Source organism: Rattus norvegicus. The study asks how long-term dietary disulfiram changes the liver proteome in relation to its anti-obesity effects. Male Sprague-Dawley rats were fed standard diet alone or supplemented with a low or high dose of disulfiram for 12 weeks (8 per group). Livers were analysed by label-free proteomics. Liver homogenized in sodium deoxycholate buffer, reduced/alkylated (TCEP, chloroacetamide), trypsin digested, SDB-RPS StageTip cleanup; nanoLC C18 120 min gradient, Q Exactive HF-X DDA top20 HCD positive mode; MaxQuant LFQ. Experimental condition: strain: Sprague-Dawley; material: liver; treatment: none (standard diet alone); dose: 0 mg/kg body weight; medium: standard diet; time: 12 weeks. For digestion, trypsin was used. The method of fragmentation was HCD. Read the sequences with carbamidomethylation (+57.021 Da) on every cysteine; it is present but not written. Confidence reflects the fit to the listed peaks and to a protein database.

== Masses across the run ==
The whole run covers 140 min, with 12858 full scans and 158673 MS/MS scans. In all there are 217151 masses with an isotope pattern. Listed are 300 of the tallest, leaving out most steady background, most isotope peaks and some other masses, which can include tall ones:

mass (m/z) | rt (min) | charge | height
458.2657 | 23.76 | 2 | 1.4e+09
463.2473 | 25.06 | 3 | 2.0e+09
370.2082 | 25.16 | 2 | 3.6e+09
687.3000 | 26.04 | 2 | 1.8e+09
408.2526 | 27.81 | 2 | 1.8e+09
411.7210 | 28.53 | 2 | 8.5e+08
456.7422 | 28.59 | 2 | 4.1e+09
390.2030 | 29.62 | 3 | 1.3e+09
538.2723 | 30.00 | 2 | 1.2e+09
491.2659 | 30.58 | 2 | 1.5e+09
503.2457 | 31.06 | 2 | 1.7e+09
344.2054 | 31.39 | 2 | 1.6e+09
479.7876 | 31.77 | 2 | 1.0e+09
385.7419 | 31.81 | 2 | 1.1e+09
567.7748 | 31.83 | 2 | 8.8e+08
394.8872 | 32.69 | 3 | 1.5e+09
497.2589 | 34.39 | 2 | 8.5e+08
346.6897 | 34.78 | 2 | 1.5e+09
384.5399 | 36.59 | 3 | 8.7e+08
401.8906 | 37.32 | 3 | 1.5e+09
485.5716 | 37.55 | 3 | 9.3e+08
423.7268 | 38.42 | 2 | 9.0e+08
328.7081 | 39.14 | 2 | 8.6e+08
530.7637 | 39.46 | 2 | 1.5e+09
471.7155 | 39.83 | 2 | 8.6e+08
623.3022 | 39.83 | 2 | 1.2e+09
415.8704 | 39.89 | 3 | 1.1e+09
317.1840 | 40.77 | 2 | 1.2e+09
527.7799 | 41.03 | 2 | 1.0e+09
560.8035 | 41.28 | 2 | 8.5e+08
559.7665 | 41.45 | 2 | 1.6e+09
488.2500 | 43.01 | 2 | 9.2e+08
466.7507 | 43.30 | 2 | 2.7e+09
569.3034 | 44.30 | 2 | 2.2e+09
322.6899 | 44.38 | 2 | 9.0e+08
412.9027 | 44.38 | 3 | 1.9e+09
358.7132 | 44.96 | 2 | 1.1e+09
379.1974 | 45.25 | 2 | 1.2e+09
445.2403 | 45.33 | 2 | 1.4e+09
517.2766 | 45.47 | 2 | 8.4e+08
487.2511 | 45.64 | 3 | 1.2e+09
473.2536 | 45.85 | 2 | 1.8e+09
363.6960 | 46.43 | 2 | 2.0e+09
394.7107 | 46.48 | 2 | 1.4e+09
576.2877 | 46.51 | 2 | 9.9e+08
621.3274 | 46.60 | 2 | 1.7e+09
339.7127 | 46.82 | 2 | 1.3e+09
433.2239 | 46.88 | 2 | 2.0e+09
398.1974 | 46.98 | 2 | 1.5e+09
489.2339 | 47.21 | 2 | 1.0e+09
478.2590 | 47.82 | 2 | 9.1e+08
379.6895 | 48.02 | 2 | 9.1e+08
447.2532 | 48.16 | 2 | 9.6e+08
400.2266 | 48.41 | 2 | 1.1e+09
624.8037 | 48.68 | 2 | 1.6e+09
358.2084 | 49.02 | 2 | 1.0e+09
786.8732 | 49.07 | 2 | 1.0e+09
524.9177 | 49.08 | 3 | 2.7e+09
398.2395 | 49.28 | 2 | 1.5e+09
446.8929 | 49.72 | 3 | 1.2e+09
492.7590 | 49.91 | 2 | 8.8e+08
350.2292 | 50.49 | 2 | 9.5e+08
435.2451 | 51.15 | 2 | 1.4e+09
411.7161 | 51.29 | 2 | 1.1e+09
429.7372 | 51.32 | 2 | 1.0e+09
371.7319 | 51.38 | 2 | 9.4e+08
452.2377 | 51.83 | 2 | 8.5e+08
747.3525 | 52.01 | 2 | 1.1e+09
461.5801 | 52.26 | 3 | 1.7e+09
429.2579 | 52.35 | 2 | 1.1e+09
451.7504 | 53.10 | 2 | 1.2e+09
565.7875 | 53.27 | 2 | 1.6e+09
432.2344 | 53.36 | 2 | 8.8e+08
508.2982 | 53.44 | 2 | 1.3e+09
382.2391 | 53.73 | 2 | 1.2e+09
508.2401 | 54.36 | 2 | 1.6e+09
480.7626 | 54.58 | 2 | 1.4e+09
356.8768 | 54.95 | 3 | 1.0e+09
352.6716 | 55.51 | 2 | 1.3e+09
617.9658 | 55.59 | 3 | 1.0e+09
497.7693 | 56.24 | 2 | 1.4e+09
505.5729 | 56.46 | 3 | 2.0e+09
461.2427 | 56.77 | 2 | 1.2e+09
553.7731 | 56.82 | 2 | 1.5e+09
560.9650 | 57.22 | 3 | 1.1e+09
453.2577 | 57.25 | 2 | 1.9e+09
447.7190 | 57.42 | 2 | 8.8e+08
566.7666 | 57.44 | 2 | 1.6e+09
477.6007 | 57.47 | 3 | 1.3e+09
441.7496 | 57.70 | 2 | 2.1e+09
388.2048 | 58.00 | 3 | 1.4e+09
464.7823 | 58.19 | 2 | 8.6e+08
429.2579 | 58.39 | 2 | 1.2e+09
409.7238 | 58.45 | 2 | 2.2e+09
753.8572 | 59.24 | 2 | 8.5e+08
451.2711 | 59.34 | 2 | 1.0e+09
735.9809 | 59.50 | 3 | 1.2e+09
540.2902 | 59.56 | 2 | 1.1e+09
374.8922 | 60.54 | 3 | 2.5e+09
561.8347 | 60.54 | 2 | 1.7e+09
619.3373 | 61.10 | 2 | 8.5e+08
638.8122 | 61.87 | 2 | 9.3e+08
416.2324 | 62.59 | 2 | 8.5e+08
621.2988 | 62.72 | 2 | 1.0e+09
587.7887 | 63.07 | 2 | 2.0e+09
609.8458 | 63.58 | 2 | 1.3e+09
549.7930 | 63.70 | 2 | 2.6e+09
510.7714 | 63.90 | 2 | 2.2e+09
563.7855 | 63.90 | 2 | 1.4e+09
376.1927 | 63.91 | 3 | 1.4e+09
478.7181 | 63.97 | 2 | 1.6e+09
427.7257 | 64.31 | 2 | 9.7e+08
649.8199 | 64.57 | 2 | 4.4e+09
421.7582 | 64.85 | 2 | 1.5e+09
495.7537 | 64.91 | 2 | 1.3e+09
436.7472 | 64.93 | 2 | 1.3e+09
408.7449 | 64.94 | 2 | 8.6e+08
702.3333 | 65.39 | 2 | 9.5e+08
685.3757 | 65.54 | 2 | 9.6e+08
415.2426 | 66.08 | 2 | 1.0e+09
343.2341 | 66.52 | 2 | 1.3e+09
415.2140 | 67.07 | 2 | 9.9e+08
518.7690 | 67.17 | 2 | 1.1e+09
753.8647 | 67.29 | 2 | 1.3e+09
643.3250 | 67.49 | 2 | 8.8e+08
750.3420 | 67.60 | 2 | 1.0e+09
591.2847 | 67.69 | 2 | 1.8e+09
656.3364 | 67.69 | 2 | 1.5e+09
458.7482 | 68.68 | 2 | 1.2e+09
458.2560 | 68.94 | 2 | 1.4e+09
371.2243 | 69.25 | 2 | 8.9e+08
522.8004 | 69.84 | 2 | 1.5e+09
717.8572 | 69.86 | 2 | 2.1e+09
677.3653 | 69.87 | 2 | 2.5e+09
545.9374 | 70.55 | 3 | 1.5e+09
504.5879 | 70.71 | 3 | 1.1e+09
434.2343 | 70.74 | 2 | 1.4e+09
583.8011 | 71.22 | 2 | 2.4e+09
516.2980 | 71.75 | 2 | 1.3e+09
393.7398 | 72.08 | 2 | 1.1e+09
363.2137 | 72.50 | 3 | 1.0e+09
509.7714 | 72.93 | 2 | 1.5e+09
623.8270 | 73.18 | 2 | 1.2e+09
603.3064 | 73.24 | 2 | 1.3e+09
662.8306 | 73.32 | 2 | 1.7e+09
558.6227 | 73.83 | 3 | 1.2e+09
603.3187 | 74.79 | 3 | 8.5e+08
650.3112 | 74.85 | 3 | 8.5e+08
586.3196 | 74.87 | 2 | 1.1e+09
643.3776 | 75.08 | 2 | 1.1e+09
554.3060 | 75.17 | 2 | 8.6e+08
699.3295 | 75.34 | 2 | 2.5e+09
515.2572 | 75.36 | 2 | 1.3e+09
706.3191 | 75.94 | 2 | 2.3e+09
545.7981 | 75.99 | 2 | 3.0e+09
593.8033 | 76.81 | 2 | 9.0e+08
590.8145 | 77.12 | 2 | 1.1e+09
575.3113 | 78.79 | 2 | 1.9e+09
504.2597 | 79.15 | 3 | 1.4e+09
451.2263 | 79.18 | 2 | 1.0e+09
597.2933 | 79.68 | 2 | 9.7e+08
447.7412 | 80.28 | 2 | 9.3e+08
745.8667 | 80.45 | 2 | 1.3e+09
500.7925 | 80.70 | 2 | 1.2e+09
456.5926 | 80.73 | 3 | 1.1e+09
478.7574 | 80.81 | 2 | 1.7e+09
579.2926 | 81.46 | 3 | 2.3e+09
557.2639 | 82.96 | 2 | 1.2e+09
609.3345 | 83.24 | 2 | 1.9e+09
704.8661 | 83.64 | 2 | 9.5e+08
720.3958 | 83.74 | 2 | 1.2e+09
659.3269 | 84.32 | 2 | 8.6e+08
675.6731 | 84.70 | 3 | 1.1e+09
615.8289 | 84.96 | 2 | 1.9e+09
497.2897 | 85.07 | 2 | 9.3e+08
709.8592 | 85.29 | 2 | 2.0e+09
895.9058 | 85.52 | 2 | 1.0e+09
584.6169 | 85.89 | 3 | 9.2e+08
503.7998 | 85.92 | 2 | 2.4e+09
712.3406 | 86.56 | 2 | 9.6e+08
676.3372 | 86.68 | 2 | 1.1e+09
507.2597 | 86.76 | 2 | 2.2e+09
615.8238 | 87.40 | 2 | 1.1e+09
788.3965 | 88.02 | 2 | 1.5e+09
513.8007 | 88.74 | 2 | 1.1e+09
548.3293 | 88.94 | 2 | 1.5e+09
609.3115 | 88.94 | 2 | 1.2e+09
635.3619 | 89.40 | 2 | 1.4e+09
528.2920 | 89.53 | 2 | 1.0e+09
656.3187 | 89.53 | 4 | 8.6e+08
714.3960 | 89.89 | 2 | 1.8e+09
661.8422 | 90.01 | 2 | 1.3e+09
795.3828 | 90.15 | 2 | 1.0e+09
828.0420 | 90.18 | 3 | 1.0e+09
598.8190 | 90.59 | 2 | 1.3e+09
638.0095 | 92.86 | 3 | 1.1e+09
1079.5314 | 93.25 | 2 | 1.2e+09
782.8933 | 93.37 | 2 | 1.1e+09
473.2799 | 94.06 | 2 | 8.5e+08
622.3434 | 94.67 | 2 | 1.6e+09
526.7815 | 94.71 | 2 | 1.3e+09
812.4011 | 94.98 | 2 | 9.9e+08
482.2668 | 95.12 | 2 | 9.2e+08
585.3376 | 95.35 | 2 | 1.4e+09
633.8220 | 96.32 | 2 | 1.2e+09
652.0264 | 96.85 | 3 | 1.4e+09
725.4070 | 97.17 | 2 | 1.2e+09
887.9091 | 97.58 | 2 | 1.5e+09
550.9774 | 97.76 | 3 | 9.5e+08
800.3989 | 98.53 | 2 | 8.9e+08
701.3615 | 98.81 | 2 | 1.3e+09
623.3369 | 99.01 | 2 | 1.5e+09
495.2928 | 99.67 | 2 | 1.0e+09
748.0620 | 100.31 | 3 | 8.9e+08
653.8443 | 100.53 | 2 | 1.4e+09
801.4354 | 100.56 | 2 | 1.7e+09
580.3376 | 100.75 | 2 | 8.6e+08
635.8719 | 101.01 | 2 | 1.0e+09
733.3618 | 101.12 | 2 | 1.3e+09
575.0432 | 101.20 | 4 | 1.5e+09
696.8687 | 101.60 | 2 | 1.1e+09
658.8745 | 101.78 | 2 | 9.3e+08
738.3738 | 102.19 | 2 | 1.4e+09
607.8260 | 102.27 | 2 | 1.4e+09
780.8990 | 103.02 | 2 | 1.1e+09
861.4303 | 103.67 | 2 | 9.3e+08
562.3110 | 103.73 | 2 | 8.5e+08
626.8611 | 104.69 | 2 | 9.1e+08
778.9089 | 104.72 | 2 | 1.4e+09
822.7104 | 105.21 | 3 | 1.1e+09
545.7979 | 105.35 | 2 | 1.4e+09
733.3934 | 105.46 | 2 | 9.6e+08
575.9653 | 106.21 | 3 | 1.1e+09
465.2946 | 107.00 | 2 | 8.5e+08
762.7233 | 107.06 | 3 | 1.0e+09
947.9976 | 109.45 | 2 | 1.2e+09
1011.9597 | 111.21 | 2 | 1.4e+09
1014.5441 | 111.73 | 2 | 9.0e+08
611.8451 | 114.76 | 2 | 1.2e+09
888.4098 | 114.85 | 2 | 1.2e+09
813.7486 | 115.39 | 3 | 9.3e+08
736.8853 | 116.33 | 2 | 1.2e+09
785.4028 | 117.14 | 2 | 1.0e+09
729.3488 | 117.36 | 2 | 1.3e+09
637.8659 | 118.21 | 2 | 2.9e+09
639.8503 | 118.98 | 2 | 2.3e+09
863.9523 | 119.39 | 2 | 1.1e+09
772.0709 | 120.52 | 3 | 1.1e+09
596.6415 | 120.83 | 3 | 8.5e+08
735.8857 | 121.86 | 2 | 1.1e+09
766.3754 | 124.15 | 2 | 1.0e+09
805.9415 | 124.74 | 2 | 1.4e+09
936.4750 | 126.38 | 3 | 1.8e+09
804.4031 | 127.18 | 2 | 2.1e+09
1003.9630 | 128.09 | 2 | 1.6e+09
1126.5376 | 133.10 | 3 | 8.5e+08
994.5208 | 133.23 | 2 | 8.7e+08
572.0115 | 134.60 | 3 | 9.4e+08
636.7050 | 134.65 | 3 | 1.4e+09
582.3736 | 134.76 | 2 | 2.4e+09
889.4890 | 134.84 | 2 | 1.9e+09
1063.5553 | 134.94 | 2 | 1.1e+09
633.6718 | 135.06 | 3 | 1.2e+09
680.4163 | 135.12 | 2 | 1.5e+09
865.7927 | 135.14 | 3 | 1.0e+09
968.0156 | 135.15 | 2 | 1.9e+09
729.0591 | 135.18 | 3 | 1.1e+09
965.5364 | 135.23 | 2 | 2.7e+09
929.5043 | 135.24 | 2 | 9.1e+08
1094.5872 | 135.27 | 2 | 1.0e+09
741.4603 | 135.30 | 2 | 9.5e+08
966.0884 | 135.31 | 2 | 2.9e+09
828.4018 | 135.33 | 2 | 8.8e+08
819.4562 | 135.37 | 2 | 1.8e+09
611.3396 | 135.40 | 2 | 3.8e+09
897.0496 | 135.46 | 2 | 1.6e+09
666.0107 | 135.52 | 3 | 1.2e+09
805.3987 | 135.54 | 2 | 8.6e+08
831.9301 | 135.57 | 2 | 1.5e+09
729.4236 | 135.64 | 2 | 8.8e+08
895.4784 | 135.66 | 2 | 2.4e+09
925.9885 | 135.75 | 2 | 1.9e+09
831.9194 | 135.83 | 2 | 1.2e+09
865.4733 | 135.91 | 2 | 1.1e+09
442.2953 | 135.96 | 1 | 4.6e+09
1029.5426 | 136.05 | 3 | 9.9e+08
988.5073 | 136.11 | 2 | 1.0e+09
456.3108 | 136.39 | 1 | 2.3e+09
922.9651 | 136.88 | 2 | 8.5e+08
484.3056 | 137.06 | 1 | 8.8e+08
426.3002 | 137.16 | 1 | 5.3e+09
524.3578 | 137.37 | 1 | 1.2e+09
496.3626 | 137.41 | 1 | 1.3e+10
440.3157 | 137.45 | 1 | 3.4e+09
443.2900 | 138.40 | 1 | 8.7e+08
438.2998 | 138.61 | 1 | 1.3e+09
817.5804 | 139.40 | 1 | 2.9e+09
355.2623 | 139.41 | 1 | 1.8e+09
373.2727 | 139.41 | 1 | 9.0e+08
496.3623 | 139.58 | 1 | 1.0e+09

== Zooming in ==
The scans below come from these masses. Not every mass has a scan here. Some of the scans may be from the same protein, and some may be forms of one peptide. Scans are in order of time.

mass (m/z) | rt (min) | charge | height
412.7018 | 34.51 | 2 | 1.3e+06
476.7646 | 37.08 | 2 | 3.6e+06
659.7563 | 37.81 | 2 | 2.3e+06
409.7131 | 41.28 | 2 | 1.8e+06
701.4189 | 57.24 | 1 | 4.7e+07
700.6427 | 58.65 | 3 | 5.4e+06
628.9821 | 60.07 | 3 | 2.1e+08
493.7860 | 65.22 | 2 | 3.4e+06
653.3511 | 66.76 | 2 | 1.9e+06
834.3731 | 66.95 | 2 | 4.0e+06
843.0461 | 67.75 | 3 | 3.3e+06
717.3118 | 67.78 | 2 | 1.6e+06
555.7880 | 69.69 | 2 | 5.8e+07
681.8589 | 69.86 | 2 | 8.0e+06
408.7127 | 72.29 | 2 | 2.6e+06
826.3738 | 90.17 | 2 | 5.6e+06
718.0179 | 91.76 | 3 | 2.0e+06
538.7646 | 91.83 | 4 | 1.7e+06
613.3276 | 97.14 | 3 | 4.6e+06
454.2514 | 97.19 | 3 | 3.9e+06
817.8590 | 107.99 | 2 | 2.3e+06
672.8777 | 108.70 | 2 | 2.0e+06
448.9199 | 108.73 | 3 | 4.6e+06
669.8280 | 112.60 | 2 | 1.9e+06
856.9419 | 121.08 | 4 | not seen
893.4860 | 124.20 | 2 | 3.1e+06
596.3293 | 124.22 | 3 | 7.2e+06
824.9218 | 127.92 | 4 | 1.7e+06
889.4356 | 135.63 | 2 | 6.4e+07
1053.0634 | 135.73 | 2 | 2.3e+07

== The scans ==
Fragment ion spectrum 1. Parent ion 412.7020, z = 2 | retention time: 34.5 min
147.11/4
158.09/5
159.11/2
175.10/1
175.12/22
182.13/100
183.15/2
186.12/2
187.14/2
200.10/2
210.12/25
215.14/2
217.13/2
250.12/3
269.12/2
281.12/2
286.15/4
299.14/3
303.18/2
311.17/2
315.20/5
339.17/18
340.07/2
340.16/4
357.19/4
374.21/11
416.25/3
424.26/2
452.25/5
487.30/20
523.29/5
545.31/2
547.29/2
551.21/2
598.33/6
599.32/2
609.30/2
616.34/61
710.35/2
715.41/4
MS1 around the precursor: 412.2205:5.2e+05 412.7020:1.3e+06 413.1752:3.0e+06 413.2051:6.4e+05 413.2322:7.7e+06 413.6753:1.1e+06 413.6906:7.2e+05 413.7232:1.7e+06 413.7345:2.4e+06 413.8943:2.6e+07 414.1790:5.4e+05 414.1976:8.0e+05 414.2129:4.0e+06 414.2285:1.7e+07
Peaks accounted for: 147.11 y1 +K, 315.20 y3 +PA, 416.25 y4 +T, 547.29 y5 +M, 710.35 y6 +Y, 250.12 a2
Peptide call: NYMTPAK
Conf.: 90%
Other contenders: n/a
Protein: Leucine--tRNA ligase, cytoplasmic (Lars1, Q5PPJ6)

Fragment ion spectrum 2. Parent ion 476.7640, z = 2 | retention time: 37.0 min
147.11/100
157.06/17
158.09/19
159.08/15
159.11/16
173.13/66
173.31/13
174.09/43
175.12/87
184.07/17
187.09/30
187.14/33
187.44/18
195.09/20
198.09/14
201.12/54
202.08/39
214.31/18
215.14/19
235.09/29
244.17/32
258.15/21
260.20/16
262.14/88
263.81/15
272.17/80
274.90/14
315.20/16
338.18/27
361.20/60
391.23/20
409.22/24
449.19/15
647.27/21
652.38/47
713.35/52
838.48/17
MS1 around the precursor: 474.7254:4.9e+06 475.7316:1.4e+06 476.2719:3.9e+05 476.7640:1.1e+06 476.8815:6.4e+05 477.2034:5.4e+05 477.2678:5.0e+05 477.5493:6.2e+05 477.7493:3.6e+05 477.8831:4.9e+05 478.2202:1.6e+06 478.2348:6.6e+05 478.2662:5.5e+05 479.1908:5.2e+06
Peaks accounted for: 147.11 y1 +K, 244.17 y2 +P, 652.38 y6, 838.48 y8 +SV, 202.08 b2 +NS, 184.07 b2-H2O, 174.09 a2, 338.18 int(SLH), 409.22 int(SLHA)
Peptide call: NSVSLHAPK
Conf.: 99%
Other contenders: n/a
Protein: Solute carrier organic anion transporter family member 1B2 (Slco1b2, Q9QZX8)

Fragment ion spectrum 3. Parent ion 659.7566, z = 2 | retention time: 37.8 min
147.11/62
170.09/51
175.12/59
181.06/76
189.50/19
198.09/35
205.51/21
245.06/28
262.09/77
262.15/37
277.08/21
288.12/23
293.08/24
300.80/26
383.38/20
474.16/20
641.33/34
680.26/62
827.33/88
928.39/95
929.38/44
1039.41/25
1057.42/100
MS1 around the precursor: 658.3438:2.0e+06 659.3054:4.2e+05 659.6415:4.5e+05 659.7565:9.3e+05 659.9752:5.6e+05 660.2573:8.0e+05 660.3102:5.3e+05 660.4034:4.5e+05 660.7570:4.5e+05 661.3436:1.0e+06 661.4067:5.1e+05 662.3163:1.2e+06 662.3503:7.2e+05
Peaks accounted for: 175.12 y1 +R, 262.15 y2 +S, 680.26 y5 +CEE, 827.33 y6 +F, 928.39 y7 +T, 1057.42 y8 +E, 262.09 b2 +NM(ox), 1039.41 y8-H2O, 198.09 b2-CH4SO, 245.06 b2-NH3, 474.16 b4-H2O, 277.08 int(M(ox)E)
Peptide call: NM(ox)ETFCEESR
Conf.: 99%
Other contenders: n/a
Protein: Leucine--tRNA ligase, cytoplasmic (Lars1, Q5PPJ6)

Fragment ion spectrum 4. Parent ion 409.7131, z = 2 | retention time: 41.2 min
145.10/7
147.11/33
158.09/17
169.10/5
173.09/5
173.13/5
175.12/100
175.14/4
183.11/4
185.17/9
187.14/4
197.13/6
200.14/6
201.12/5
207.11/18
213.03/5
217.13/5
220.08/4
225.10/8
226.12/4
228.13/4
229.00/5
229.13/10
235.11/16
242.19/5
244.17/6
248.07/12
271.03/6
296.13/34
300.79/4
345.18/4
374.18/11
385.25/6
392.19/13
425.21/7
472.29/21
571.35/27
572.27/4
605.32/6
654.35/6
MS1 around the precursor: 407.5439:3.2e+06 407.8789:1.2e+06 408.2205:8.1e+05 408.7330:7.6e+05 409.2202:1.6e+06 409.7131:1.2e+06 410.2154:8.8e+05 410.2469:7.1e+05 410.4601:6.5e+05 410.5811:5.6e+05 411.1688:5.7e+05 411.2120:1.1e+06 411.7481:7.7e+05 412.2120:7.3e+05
Peaks accounted for: 175.12 y1 +R, 385.25 y3 +PL, 472.29 y4 +S, 571.35 y5 +V, 248.07 b2 +SC, 158.09 y1-NH3, 228.13 y4-NH3++, 220.08 a2
Peptide call: SCVSPLR
Conf.: 90%
Other contenders: n/a
Protein: cGMP-inhibited 3',5'-cyclic phosphodiesterase 3B (Pde3b, Q63085)

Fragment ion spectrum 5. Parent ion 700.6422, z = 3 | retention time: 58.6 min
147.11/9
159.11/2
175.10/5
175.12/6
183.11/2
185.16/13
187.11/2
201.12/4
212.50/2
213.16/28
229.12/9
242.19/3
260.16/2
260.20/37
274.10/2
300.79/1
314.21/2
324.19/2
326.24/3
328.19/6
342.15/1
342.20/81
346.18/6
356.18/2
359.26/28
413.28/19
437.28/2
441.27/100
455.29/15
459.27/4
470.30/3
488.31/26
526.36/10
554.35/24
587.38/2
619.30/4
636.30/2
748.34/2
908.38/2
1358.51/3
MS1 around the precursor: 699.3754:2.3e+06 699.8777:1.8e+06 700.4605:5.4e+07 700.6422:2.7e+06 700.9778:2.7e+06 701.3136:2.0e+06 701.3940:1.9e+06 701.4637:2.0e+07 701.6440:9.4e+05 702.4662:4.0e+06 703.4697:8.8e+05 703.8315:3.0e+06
Peaks accounted for: 346.18 y4, 459.27 y5 +L, 619.30 y6 +C, 748.34 y7 +E, 908.38 y8 +C, 1358.51 y12, 187.11 b2 +VS, 159.11 a2
Peptide call: VSGELQKN(deam)GYDCECLGGGR
Conf.: 90%
Other contenders: n/a
Protein: 14 kDa phosphohistidine phosphatase (Phpt1, A6JT83)

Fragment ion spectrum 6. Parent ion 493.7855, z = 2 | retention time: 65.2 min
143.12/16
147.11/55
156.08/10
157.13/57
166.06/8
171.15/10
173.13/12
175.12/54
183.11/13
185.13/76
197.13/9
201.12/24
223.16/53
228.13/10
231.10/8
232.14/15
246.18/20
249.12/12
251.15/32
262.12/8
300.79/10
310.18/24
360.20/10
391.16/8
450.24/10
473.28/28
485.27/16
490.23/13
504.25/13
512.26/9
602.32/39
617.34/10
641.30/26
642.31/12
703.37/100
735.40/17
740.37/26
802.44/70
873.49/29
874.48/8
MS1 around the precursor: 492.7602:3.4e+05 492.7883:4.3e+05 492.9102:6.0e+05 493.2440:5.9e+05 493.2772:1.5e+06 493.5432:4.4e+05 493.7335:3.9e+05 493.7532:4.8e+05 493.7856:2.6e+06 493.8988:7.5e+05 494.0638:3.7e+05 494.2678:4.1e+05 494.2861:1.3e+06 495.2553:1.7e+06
Peaks accounted for: 175.12 y1 +R, 232.14 y2 +G, 360.20 y3 +Q, 473.28 y4 +L, 602.32 y5 +E, 703.37 y6 +T, 802.44 y7 +V, 873.49 y8 +A, 185.13 b2 +LA, 157.13 a2, 485.27 parent-NH3++, 173.13 int(VT-CO), 183.11 int(VT-H2O), 201.12 int(VT), 231.10 int(TE)
Peptide call: LAVTELQGR
Conf.: 99%
Other contenders: n/a
Protein: Peroxisomal ATPase PEX6 (Pex6, P54777)

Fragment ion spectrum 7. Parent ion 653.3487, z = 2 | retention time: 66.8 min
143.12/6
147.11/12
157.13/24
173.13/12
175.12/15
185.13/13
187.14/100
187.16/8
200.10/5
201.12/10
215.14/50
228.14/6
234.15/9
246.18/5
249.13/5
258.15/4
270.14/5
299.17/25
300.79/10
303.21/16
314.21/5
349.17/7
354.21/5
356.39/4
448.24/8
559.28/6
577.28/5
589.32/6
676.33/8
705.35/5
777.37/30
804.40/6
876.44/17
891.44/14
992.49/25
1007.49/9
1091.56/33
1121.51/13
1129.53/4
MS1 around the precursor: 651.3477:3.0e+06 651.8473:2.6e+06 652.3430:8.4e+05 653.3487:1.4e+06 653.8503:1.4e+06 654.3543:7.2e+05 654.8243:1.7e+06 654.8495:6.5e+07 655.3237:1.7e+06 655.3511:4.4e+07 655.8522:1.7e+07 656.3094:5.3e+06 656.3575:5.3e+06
Peaks accounted for: 147.11 y1 +K, 234.15 y2 +S, 349.17 y3 +D, 448.24 y4 +V, 577.28 y5 +E, 705.35 y6 +Q, 804.40 y7 +V, 891.44 y8 +S, 992.49 y9 +T, 1091.56 y10 +V, 215.14 b2 +TI, 314.21 b3 +V, 559.28 y5-H2O, 187.14 a2, 173.13 int(VT-CO), 201.12 int(VT), 228.14 int(VQ)
Peptide call: TIVTSVQEVDSK
Conf.: 99%
Other contenders: n/a
Protein: Basigin (Bsg, P26453)

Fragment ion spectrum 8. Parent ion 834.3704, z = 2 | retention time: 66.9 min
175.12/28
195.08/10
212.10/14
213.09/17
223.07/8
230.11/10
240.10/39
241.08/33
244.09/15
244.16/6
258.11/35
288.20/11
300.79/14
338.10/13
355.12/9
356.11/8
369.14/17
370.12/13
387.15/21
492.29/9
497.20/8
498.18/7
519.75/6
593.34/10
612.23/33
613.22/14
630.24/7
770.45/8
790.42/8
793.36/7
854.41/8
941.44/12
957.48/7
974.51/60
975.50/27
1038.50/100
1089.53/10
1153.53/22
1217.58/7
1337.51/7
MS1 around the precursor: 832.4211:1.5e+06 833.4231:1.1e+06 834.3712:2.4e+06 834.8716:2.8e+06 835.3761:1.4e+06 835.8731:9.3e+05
Peaks accounted for: 175.12 y1 +R, 288.20 y2 +L, 492.29 y4 +GF, 593.34 y5 +T, 854.41 y7 +NM(ox), 941.44 y8 +S, 1038.50 y9 +P, 519.75 y9++, 1153.53 y10 +D, 258.11 b2 +QE, 387.15 b3 +E, 630.24 b5 +QD, 790.42 y7-CH4SO, 974.51 y9-CH4SO, 1089.53 y10-CH4SO, 240.10 b2-H2O, 241.08 b2-NH3, 369.14 b3-H2O, 370.12 b3-NH3, 497.20 b4-H2O, 498.18 b4-NH3, 612.23 b5-H2O, 613.22 b5-NH3, 230.11 a2, 213.09 int(DP), 244.09 int(QD)
Peptide call: QEEQDPSNM(ox)TGFLR
Conf.: 99%
Other contenders: n/a
Protein: Solute carrier organic anion transporter family member 1B2 (Slco1b2, Q9QZX8)

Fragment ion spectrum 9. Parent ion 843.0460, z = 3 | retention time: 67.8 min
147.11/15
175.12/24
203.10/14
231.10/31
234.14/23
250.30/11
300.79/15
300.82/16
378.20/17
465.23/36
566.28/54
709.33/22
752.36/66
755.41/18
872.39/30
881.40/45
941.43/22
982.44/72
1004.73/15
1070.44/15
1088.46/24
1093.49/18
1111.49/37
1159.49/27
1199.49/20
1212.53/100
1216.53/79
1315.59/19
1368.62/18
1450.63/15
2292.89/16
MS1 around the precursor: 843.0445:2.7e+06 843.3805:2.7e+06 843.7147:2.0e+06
Peaks accounted for: 147.11 y1 +K, 234.14 y2 +S, 378.20 y4 +GS, 465.23 y5 +S, 566.28 y6 +T, 752.36 y7 +W, 881.40 y8 +E, 982.44 y9 +T, 1111.49 y10 +E, 1212.53 y11 +T, 1368.62 y13 +GV, 709.33 b6, 872.39 b7 +Y, 1088.46 b9 +SE, 1159.49 b10 +A, 1216.53 b11 +G, 1315.59 b12 +V, 1093.49 y10-H2O, 1070.44 b9-H2O, 1199.49 b11-NH3, 203.10 int(TE-CO), 231.10 int(TE)
Peptide call: IEHNQSYSEAGVTETEWTSGSSK
Conf.: 99%
Other contenders: n/a
Protein: Lamina-associated polypeptide 2, isoform beta (Tmpo, Q62733)

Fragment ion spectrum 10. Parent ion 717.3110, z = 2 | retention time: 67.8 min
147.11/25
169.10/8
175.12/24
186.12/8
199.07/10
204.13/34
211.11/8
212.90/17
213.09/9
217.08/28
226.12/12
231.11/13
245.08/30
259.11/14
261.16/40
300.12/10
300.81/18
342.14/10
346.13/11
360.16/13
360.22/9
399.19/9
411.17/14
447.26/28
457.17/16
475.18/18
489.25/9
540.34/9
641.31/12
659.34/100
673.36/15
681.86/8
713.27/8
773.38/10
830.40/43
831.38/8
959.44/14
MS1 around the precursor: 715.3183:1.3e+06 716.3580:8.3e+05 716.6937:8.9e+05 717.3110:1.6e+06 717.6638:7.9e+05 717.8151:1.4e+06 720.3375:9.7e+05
Peaks accounted for: 147.11 y1 +K, 261.16 y2 +N, 360.22 y3 +V, 447.26 y4 +S, 659.34 y6 +PD, 773.38 y7 +N, 830.40 y8 +G, 959.44 y9 +E, 259.11 b2 +(pyro)-QF, 360.16 b3 +T, 475.18 b4 +D, 342.14 b3-H2O, 457.17 b4-H2O, 231.11 a2, 199.07 int(TD-H2O), 213.09 int(PD), 217.08 int(TD), 245.08 int(DE), 300.12 int(PDS), 346.13 int(TDE), 399.19 int(PDSV)
Peptide call: (pyro)-QFTDEGNPDSVNK
Conf.: 99%
Other contenders: n/a
Protein: Solute carrier organic anion transporter family member 1B2 (Slco1b2, Q9QZX8)

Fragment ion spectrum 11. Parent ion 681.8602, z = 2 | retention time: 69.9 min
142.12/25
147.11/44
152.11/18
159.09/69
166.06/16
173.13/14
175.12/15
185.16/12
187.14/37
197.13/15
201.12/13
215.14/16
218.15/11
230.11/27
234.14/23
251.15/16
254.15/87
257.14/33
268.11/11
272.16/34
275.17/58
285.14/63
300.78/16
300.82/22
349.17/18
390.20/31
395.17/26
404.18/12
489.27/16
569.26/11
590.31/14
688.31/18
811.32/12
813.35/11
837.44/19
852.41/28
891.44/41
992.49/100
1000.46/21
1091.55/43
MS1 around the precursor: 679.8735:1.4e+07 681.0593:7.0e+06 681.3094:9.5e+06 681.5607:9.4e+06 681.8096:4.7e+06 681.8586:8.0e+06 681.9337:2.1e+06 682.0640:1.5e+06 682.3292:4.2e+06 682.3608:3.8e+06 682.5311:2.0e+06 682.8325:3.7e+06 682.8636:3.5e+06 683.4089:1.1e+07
Compared with scan 7, this peptide measures about 57.02 Da heavier. The peaks in common include that scan's y1, y2, y3, y8, y9 and y10. Shifted by that mass: that scan's b2 to 272.16 (b3 here).
Peaks accounted for: 147.11 y1 +K, 234.14 y2 +S, 349.17 y3 +D, 891.44 y8, 992.49 y9 +T, 1091.55 y10 +V, 272.16 b3 +GTI, 688.31 y6-NH3, 254.15 b3-H2O
Peptide call: GTIVTSVQEVDSK
Conf.: 99%
Other contenders: n/a
Protein: Basigin (Bsg, P26453)

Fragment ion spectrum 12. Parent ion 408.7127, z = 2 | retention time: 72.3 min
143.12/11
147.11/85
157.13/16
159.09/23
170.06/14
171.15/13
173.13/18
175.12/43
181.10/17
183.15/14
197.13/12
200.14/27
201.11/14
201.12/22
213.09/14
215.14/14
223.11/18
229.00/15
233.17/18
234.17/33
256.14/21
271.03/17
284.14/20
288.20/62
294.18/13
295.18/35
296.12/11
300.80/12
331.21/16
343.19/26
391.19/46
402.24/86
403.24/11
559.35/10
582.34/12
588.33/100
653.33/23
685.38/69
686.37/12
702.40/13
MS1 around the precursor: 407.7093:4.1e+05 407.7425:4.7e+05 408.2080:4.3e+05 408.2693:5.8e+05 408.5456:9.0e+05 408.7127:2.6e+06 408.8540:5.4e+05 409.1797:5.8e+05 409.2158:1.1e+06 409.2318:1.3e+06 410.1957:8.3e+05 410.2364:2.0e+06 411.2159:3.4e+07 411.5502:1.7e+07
Peaks accounted for: 175.12 y1 +R, 331.21 y3 +VG, 402.24 y4 +A, 588.33 y5 +W, 685.38 y6 +P, 343.19 y6++, 201.11 a2, 159.09 imm(W)
Peptide call: MPWAVGR
Conf.: 98%
Other contenders: n/a
Protein: Sigma non-opioid intracellular receptor 1 (Sigmar1, Q9R0C9)

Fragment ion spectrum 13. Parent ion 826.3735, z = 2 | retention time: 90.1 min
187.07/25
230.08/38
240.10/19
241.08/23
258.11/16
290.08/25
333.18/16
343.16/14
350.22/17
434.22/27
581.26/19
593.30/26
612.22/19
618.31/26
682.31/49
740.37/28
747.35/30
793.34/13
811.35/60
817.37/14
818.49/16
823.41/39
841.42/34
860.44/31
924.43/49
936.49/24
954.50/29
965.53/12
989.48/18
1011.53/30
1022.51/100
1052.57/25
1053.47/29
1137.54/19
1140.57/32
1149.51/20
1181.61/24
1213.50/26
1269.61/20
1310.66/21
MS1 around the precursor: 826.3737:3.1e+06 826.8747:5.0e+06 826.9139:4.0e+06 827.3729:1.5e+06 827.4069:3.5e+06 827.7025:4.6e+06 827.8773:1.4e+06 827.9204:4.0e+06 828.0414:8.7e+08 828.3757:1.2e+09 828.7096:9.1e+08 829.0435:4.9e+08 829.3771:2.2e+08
Relative to scan 8, the neutral mass is about 15.99 Da lighter. Recurring here: that scan's b2. Moved by the same mass: scan 8's y9 to 1022.51, y10 to 1137.54.
Peaks accounted for: 1022.51 y9, 1137.54 y10 +D, 258.11 b2 +QE, 240.10 b2-H2O, 241.08 b2-NH3, 612.22 b5-H2O, 817.37 parent-H2O++
Peptide call: QEEQDPSNMTGFLR
Conf.: 60%
Other contenders: n/a
Protein: Solute carrier organic anion transporter family member 1B2 (Slco1b2, Q9QZX8), if the peptide is right

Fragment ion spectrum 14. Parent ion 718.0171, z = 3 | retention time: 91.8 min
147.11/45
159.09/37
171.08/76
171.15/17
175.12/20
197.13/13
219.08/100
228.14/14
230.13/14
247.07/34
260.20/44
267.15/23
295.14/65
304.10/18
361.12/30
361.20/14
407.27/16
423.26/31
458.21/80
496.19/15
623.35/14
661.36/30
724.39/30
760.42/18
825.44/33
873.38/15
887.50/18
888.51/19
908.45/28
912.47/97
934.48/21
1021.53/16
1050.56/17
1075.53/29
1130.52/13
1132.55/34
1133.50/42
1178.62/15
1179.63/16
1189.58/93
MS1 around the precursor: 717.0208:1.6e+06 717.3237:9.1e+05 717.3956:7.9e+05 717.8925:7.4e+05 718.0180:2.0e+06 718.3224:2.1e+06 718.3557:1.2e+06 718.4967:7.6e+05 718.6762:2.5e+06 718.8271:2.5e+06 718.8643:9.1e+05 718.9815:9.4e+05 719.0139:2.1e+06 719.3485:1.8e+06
Peaks accounted for: 147.11 y1 +K, 661.36 y6, 760.42 y7 +V, 888.51 y8 +K, 230.13 a2, 159.09 imm(W)
Peptide call: WAEYHADIYDKVSGELQK
Conf.: 60%
Other contenders: n/a
Protein: 14 kDa phosphohistidine phosphatase (Phpt1, A6JT83), if the peptide is right
Likely co-fragmented peptide: DMGGYSTTTDFIK, charge 2, m/z 718.32; its peaks: 247.07 b2, 260.20 y2, 304.10 b3, 361.12 b4, 407.27 y3, 724.39 y6, 825.44 y7, 912.47 y8, 1075.53 y9, 1132.55 y10, 1189.58 y11

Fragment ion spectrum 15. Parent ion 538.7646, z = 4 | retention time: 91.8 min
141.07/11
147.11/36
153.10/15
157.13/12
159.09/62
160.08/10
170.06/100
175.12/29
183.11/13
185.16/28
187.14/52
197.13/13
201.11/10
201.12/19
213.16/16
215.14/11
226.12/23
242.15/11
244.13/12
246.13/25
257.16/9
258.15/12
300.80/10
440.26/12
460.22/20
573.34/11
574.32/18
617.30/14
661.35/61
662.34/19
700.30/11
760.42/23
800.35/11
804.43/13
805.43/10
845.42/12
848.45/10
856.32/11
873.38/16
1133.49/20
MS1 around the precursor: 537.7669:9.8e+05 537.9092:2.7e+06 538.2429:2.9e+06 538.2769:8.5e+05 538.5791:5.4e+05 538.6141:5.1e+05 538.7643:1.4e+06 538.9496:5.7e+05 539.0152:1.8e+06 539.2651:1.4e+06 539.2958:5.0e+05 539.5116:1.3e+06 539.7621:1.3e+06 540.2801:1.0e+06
Peaks accounted for: 147.11 y1 +K, 574.32 y5, 661.35 y6 +S, 760.42 y7 +V, 258.15 y2-NH3, 226.12 int(VSG-H2O), 244.13 int(VSG), 159.09 imm(W)
Peptide call: WAEYHADIYDKVSGELQK
Conf.: 60%
Other contenders: n/a
Protein: 14 kDa phosphohistidine phosphatase (Phpt1, A6JT83), if the peptide is right

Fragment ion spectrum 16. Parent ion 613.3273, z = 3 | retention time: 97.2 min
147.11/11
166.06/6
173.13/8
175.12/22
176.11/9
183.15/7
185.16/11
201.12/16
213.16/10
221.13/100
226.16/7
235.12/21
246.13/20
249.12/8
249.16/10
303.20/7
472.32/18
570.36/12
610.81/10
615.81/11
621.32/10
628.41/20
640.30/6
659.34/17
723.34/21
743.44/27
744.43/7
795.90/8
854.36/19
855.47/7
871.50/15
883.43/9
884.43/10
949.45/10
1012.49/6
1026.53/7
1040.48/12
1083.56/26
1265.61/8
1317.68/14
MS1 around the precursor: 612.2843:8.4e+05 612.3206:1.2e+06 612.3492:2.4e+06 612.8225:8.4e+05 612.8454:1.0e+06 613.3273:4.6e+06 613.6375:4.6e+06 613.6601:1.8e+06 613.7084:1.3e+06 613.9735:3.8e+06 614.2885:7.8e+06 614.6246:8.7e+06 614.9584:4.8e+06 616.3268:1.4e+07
Peaks accounted for: 175.12 y1 +R, 472.32 y4 +ALI, 628.41 y6 +GV, 743.44 y7 +D, 871.50 y8 +Q, 723.34 b7, 949.45 b9-H2O
Peptide call: LAHQSGEMLQDGVALIR
Conf.: 90%
Other contenders: n/a
Protein: Ubiquitin-like protein ISG15 (Isg15, D4A3X3)
Likely co-fragmented peptide: TFCIPHGGGGPGMGPIGVK, charge 3, m/z 613.64; its peaks: 147.11 y1, 249.12 b2, 303.20 y3, 570.36 y6, 855.47 y9, 1083.56 y13, 1317.68 y15

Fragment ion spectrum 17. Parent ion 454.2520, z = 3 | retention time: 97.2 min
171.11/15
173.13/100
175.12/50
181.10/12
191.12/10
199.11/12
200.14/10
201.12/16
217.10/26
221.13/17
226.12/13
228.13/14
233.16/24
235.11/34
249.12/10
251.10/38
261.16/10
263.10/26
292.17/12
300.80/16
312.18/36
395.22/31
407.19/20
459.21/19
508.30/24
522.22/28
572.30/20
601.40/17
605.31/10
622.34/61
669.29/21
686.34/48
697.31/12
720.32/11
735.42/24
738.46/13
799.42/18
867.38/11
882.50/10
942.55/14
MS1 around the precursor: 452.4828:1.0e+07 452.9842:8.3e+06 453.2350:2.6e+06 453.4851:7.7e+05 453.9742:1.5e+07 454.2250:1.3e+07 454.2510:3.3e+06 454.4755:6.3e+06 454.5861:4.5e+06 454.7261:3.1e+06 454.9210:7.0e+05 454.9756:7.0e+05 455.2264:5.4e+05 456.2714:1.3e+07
Peaks accounted for: 175.12 y1 +R, 601.40 y5, 738.46 y6 +H, 942.55 y8 +GF, 201.12 b2 +SL, 572.30 y10-NH3++, 173.13 a2
Peptide call: SLAM(ox)GFHSLIIR
Conf.: 90%
Other contenders: n/a
Protein: Solute carrier organic anion transporter family member 1B2 (Slco1b2, Q9QZX8)
Likely co-fragmented peptide: FDYKDPTFLNLM(ox)HR, charge 4, m/z 453.97; its peaks: 263.10 b2, 312.18 y2, 459.21 y3, 669.29 b5, 686.34 y5, 799.42 y6, 867.38 b7

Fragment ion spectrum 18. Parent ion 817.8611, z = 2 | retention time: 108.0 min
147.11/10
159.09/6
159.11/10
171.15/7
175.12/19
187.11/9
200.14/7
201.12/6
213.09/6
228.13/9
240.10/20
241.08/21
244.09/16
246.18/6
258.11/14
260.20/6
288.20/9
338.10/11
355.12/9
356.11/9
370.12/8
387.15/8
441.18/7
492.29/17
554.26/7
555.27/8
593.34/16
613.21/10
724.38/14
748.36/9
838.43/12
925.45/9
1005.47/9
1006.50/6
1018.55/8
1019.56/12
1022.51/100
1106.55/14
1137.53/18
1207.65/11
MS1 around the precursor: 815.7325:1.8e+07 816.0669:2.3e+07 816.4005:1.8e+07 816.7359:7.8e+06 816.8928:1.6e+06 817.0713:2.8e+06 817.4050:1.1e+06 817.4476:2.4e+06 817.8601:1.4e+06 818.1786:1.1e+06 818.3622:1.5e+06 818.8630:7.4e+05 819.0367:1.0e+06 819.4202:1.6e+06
Compared with scan 8, this peptide measures about 33.02 Da lighter. Shared peaks include scan 8's y1, y2, y4 and y5.
Peaks accounted for: 175.12 y1 +R, 288.20 y2 +L, 492.29 y4 +GF, 593.34 y5 +T, 724.38 y6 +M, 838.43 y7 +N, 925.45 y8 +S, 1022.51 y9 +P, 1137.53 y10 +D, 241.08 b2 +(pyro)-QE, 370.12 b3 +E, 613.21 b5 +QD, 1005.47 y9-NH3, 213.09 a2, 240.10 int(EQ-H2O), 244.09 int(QD), 258.11 int(EQ), 387.15 int(EEQ)
Peptide call: (pyro)-QEEQDPSNMTGFLR
Conf.: 99%
Other contenders: n/a
Protein: Solute carrier organic anion transporter family member 1B2 (Slco1b2, Q9QZX8)

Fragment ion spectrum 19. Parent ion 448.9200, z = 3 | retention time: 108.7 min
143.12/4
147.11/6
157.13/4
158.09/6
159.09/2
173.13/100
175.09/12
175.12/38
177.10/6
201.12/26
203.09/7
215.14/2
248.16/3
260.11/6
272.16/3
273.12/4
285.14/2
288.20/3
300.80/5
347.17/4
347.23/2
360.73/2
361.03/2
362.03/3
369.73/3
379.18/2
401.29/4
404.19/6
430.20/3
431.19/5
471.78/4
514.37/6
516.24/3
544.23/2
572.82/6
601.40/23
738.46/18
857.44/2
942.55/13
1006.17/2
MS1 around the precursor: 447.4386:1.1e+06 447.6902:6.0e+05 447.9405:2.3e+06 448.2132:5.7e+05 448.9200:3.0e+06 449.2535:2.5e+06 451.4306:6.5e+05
Compared with scan 17, this peptide measures about 16.00 Da lighter. Recurring here: scan 17's b2, y1, y5, y6 and y8.
Peaks accounted for: 175.12 y1 +R, 288.20 y2 +I, 401.29 y3 +I, 514.37 y4 +L, 601.40 y5 +S, 738.46 y6 +H, 369.73 y6++, 942.55 y8 +GF, 471.78 y8++, 572.82 y10++ +AM, 201.12 b2 +SL, 272.16 b3 +A, 158.09 y1-NH3, 360.73 y6-H2O++, 173.13 a2, 175.09 int(AM-CO), 203.09 int(AM), 260.11 int(AMG), 285.14 int(FH)
Peptide call: SLAMGFHSLIIR
Conf.: 99%
Other contenders: n/a
Protein: Solute carrier organic anion transporter family member 1B2 (Slco1b2, Q9QZX8)

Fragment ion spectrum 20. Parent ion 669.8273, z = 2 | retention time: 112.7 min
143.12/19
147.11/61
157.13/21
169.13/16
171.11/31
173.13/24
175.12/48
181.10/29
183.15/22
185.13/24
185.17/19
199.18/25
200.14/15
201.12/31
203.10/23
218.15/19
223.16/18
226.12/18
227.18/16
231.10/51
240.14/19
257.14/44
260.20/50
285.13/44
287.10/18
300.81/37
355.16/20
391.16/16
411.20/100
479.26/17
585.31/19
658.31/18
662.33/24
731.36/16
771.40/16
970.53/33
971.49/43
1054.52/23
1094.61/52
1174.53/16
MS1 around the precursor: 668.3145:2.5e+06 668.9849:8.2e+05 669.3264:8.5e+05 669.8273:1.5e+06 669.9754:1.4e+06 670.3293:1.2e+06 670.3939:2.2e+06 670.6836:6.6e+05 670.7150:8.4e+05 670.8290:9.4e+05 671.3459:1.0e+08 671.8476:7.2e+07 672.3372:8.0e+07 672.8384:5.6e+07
Peaks accounted for: 147.11 y1 +K, 218.15 y2 +A, 479.26 y4 +FN, 1054.52 y9, 285.13 b2 +HF, 731.36 b6, 200.14 y2-H2O, 201.12 y2-NH3, 1174.53 b10-H2O, 257.14 a2, 391.16 int(EFN)
Peptide call: HFDFLAEFNAK
Conf.: 99%
Other contenders: n/a
Protein: cGMP-inhibited 3',5'-cyclic phosphodiesterase 3B (Pde3b, Q63085)

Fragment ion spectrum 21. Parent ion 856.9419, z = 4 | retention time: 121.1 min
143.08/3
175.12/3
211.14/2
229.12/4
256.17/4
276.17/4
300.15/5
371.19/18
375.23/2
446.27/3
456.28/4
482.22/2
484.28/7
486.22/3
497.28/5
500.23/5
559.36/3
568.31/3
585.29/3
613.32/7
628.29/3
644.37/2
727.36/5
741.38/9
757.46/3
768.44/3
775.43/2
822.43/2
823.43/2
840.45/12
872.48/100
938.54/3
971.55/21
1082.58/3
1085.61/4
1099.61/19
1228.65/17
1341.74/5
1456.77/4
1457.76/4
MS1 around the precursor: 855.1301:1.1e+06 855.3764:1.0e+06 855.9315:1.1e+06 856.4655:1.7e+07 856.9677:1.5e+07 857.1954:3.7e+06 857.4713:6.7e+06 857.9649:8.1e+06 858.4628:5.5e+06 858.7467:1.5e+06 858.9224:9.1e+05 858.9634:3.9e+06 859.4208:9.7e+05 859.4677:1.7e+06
Peaks accounted for: 175.12 y1 +R, 644.37 y5, 757.46 y6 +L, 613.32 y10-NH3++
Peptide call: KTDKPRPEDKDDLDVTELSNEELLEQLVR
Conf.: 60%
Other contenders: n/a
Protein: Lamina-associated polypeptide 2, isoform beta (Tmpo, Q62733), if the peptide is right

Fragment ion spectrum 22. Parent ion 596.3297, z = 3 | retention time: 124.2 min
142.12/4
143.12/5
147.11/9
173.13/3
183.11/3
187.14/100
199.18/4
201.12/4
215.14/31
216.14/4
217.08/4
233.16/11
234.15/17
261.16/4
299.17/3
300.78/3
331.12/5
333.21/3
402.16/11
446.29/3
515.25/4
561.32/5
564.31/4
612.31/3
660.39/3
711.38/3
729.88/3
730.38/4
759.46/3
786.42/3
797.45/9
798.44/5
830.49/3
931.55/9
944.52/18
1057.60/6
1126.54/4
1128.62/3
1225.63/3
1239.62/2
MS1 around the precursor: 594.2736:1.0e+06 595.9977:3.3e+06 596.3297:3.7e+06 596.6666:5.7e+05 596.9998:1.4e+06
Peaks accounted for: 147.11 y1 +K, 234.15 y2 +S, 333.21 y3 +V, 446.29 y4 +L, 561.32 y5 +D, 660.39 y6 +V, 797.45 y7 +H, 944.52 y8 +F, 1057.60 y9 +I, 1128.62 y10 +A, 729.88 y13++ +SEN, 786.42 y14++ +I, 215.14 b2 +TL, 216.14 y2-H2O, 187.14 a2, 173.13 int(IS-CO), 183.11 int(IS-H2O), 201.12 int(IS), 217.08 int(SE), 233.16 int(IF-CO), 261.16 int(IF), 299.17 int(NAI), 331.12 int(SEN), 402.16 int(SENA), 730.38 y13++ 13C
Peptide call: TLISENAIFHVDLVSK selected as M+1
Conf.: 99%
Other contenders: n/a
Protein: Leucine--tRNA ligase, cytoplasmic (Lars1, Q5PPJ6)

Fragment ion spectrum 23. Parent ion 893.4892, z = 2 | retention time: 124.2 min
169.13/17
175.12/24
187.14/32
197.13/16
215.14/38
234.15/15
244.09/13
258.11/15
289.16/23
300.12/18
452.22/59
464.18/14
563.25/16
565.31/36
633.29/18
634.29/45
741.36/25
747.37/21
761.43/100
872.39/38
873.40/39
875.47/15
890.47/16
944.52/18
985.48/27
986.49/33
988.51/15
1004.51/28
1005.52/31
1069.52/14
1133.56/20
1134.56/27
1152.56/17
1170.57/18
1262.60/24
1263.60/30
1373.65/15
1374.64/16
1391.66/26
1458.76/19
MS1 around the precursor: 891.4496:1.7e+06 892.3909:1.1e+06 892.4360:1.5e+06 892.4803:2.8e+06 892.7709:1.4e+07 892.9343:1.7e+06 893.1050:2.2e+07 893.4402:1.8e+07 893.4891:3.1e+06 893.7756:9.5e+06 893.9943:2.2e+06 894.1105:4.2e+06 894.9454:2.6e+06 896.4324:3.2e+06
Peaks accounted for: 234.15 y2 +SK, 944.52 y8, 1458.76 y13, 215.14 b2 +TL, 197.13 b2-H2O, 187.14 a2
Peptide call: TLISENAIFHVDLVSK
Conf.: 90%
Other contenders: n/a
Protein: Leucine--tRNA ligase, cytoplasmic (Lars1, Q5PPJ6)
Likely co-fragmented peptide: IFHDLDMLTTVQEENEPVIYNR, charge 3, m/z 892.77; its peaks: 175.12 y1, 289.16 y2, 452.22 y3, 565.31 y4, 741.36 b6, 761.43 y6, 872.39 b7, 890.47 y7, 985.48 b8, 1004.51 y8, 1133.56 y9, 1262.60 y10

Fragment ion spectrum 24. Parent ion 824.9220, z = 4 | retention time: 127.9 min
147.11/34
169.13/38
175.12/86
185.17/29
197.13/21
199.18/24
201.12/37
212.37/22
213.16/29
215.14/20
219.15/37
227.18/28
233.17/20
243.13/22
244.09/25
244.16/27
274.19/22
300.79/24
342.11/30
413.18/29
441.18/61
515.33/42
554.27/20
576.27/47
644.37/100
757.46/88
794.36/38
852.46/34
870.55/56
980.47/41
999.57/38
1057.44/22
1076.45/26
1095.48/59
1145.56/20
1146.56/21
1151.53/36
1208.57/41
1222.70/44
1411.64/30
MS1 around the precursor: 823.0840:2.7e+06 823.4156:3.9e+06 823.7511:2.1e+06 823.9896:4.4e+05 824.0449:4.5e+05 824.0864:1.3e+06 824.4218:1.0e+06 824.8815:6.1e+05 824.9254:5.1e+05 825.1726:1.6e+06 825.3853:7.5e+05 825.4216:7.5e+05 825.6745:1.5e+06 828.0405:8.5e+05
Peaks accounted for: 175.12 y1 +R, 274.19 y2 +V, 515.33 y4 +QL, 644.37 y5 +E, 757.46 y6 +L, 870.55 y7 +L
Peptide call: TDKPRPEDKDDLDVTELSNEELLEQLVR
Conf.: 90%
Other contenders: n/a
Protein: Lamina-associated polypeptide 2, isoform beta (Tmpo, Q62733)

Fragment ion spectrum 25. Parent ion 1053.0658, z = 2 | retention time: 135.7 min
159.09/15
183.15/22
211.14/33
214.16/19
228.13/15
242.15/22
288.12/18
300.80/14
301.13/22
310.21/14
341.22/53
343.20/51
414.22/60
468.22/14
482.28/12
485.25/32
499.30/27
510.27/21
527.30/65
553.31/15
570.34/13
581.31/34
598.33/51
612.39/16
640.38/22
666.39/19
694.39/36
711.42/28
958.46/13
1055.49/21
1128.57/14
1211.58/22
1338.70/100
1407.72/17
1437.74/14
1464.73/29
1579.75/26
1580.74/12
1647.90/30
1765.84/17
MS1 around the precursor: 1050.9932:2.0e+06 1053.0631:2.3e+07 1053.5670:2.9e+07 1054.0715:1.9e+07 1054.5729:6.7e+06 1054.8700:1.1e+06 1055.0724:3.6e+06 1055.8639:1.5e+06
Peaks accounted for: 958.46 y8, 1128.57 y10 +GI, 1338.70 y12 +PL, 1437.74 y13 +V, 1647.90 y15 +PI, 228.13 b3 +GIG
Peptide call: GIGETPIVPLGISYLDDFAK
Conf.: 90%
Other contenders: n/a
Protein: Solute carrier organic anion transporter family member 1B2 (Slco1b2, Q9QZX8)

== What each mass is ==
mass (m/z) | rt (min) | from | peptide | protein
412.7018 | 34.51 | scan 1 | NYMTPAK | Lars1
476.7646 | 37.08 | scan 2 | NSVSLHAPK | Slco1b2
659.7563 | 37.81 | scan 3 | NM(ox)ETFCEESR | Lars1
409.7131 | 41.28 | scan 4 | SCVSPLR | Pde3b
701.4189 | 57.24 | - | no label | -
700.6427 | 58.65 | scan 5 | VSGELQKN(deam)GYDCECLGGGR | Phpt1
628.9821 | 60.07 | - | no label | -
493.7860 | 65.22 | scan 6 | LAVTELQGR | Pex6
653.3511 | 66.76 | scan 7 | TIVTSVQEVDSK | Bsg
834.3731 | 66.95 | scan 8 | QEEQDPSNM(ox)TGFLR | Slco1b2
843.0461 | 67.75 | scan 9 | IEHNQSYSEAGVTETEWTSGSSK | Tmpo
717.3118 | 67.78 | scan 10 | (pyro)-QFTDEGNPDSVNK | Slco1b2
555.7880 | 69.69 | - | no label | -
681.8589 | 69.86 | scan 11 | GTIVTSVQEVDSK | Bsg
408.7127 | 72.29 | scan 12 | MPWAVGR | Sigmar1
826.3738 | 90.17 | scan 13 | QEEQDPSNMTGFLR (uncertain) | Slco1b2, if the peptide is right
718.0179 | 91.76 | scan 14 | WAEYHADIYDKVSGELQK (uncertain) | Phpt1, if the peptide is right
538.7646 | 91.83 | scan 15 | WAEYHADIYDKVSGELQK (uncertain) | Phpt1, if the peptide is right
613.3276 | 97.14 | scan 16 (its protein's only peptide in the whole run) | LAHQSGEMLQDGVALIR | Isg15 (rests on one peptide)
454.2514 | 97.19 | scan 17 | SLAM(ox)GFHSLIIR | Slco1b2
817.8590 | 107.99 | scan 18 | (pyro)-QEEQDPSNMTGFLR | Slco1b2
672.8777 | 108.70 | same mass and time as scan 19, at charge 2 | SLAMGFHSLIIR | Slco1b2
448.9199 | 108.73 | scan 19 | SLAMGFHSLIIR | Slco1b2
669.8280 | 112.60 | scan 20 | HFDFLAEFNAK | Pde3b
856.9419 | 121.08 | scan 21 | KTDKPRPEDKDDLDVTELSNEELLEQLVR (uncertain) | Tmpo, if the peptide is right
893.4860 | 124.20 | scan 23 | TLISENAIFHVDLVSK | Lars1
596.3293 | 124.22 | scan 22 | TLISENAIFHVDLVSK selected as M+1 | Lars1
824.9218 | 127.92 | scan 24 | TDKPRPEDKDDLDVTELSNEELLEQLVR | Tmpo
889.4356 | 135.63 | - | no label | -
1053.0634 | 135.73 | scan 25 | GIGETPIVPLGISYLDDFAK | Slco1b2

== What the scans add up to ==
- Scans 1, 3, 22 and 23: 3 peptides of Leucine--tRNA ligase, cytoplasmic (Lars1, Q5PPJ6). These scans cover residues 551-560, 917-923 and 1141-1156 of its 1178 residues.
- Scans 2, 8, 10, 17, 18, 19 and 25: 5 peptides of Solute carrier organic anion transporter family member 1B2 (Slco1b2, Q9QZX8). These scans cover residues 179-198, 289-297, 311-324, 563-574 and 658-670 of its 687 residues. Scan 13 may belong here too.
- Scans 4 and 20: 2 peptides of cGMP-inhibited 3',5'-cyclic phosphodiesterase 3B (Pde3b, Q63085). These scans cover residues 41-47 and 880-890 of its 1108 residues.
- Scans 7 and 11: 2 peptides of Basigin (Bsg, P26453). These scans cover residues 140-152 of its 388 residues.
- Scans 9 and 24: 2 peptides of Lamina-associated polypeptide 2, isoform beta (Tmpo, Q62733). These scans cover residues 98-125 and 216-238 of its 452 residues. Scan 21 may belong here too.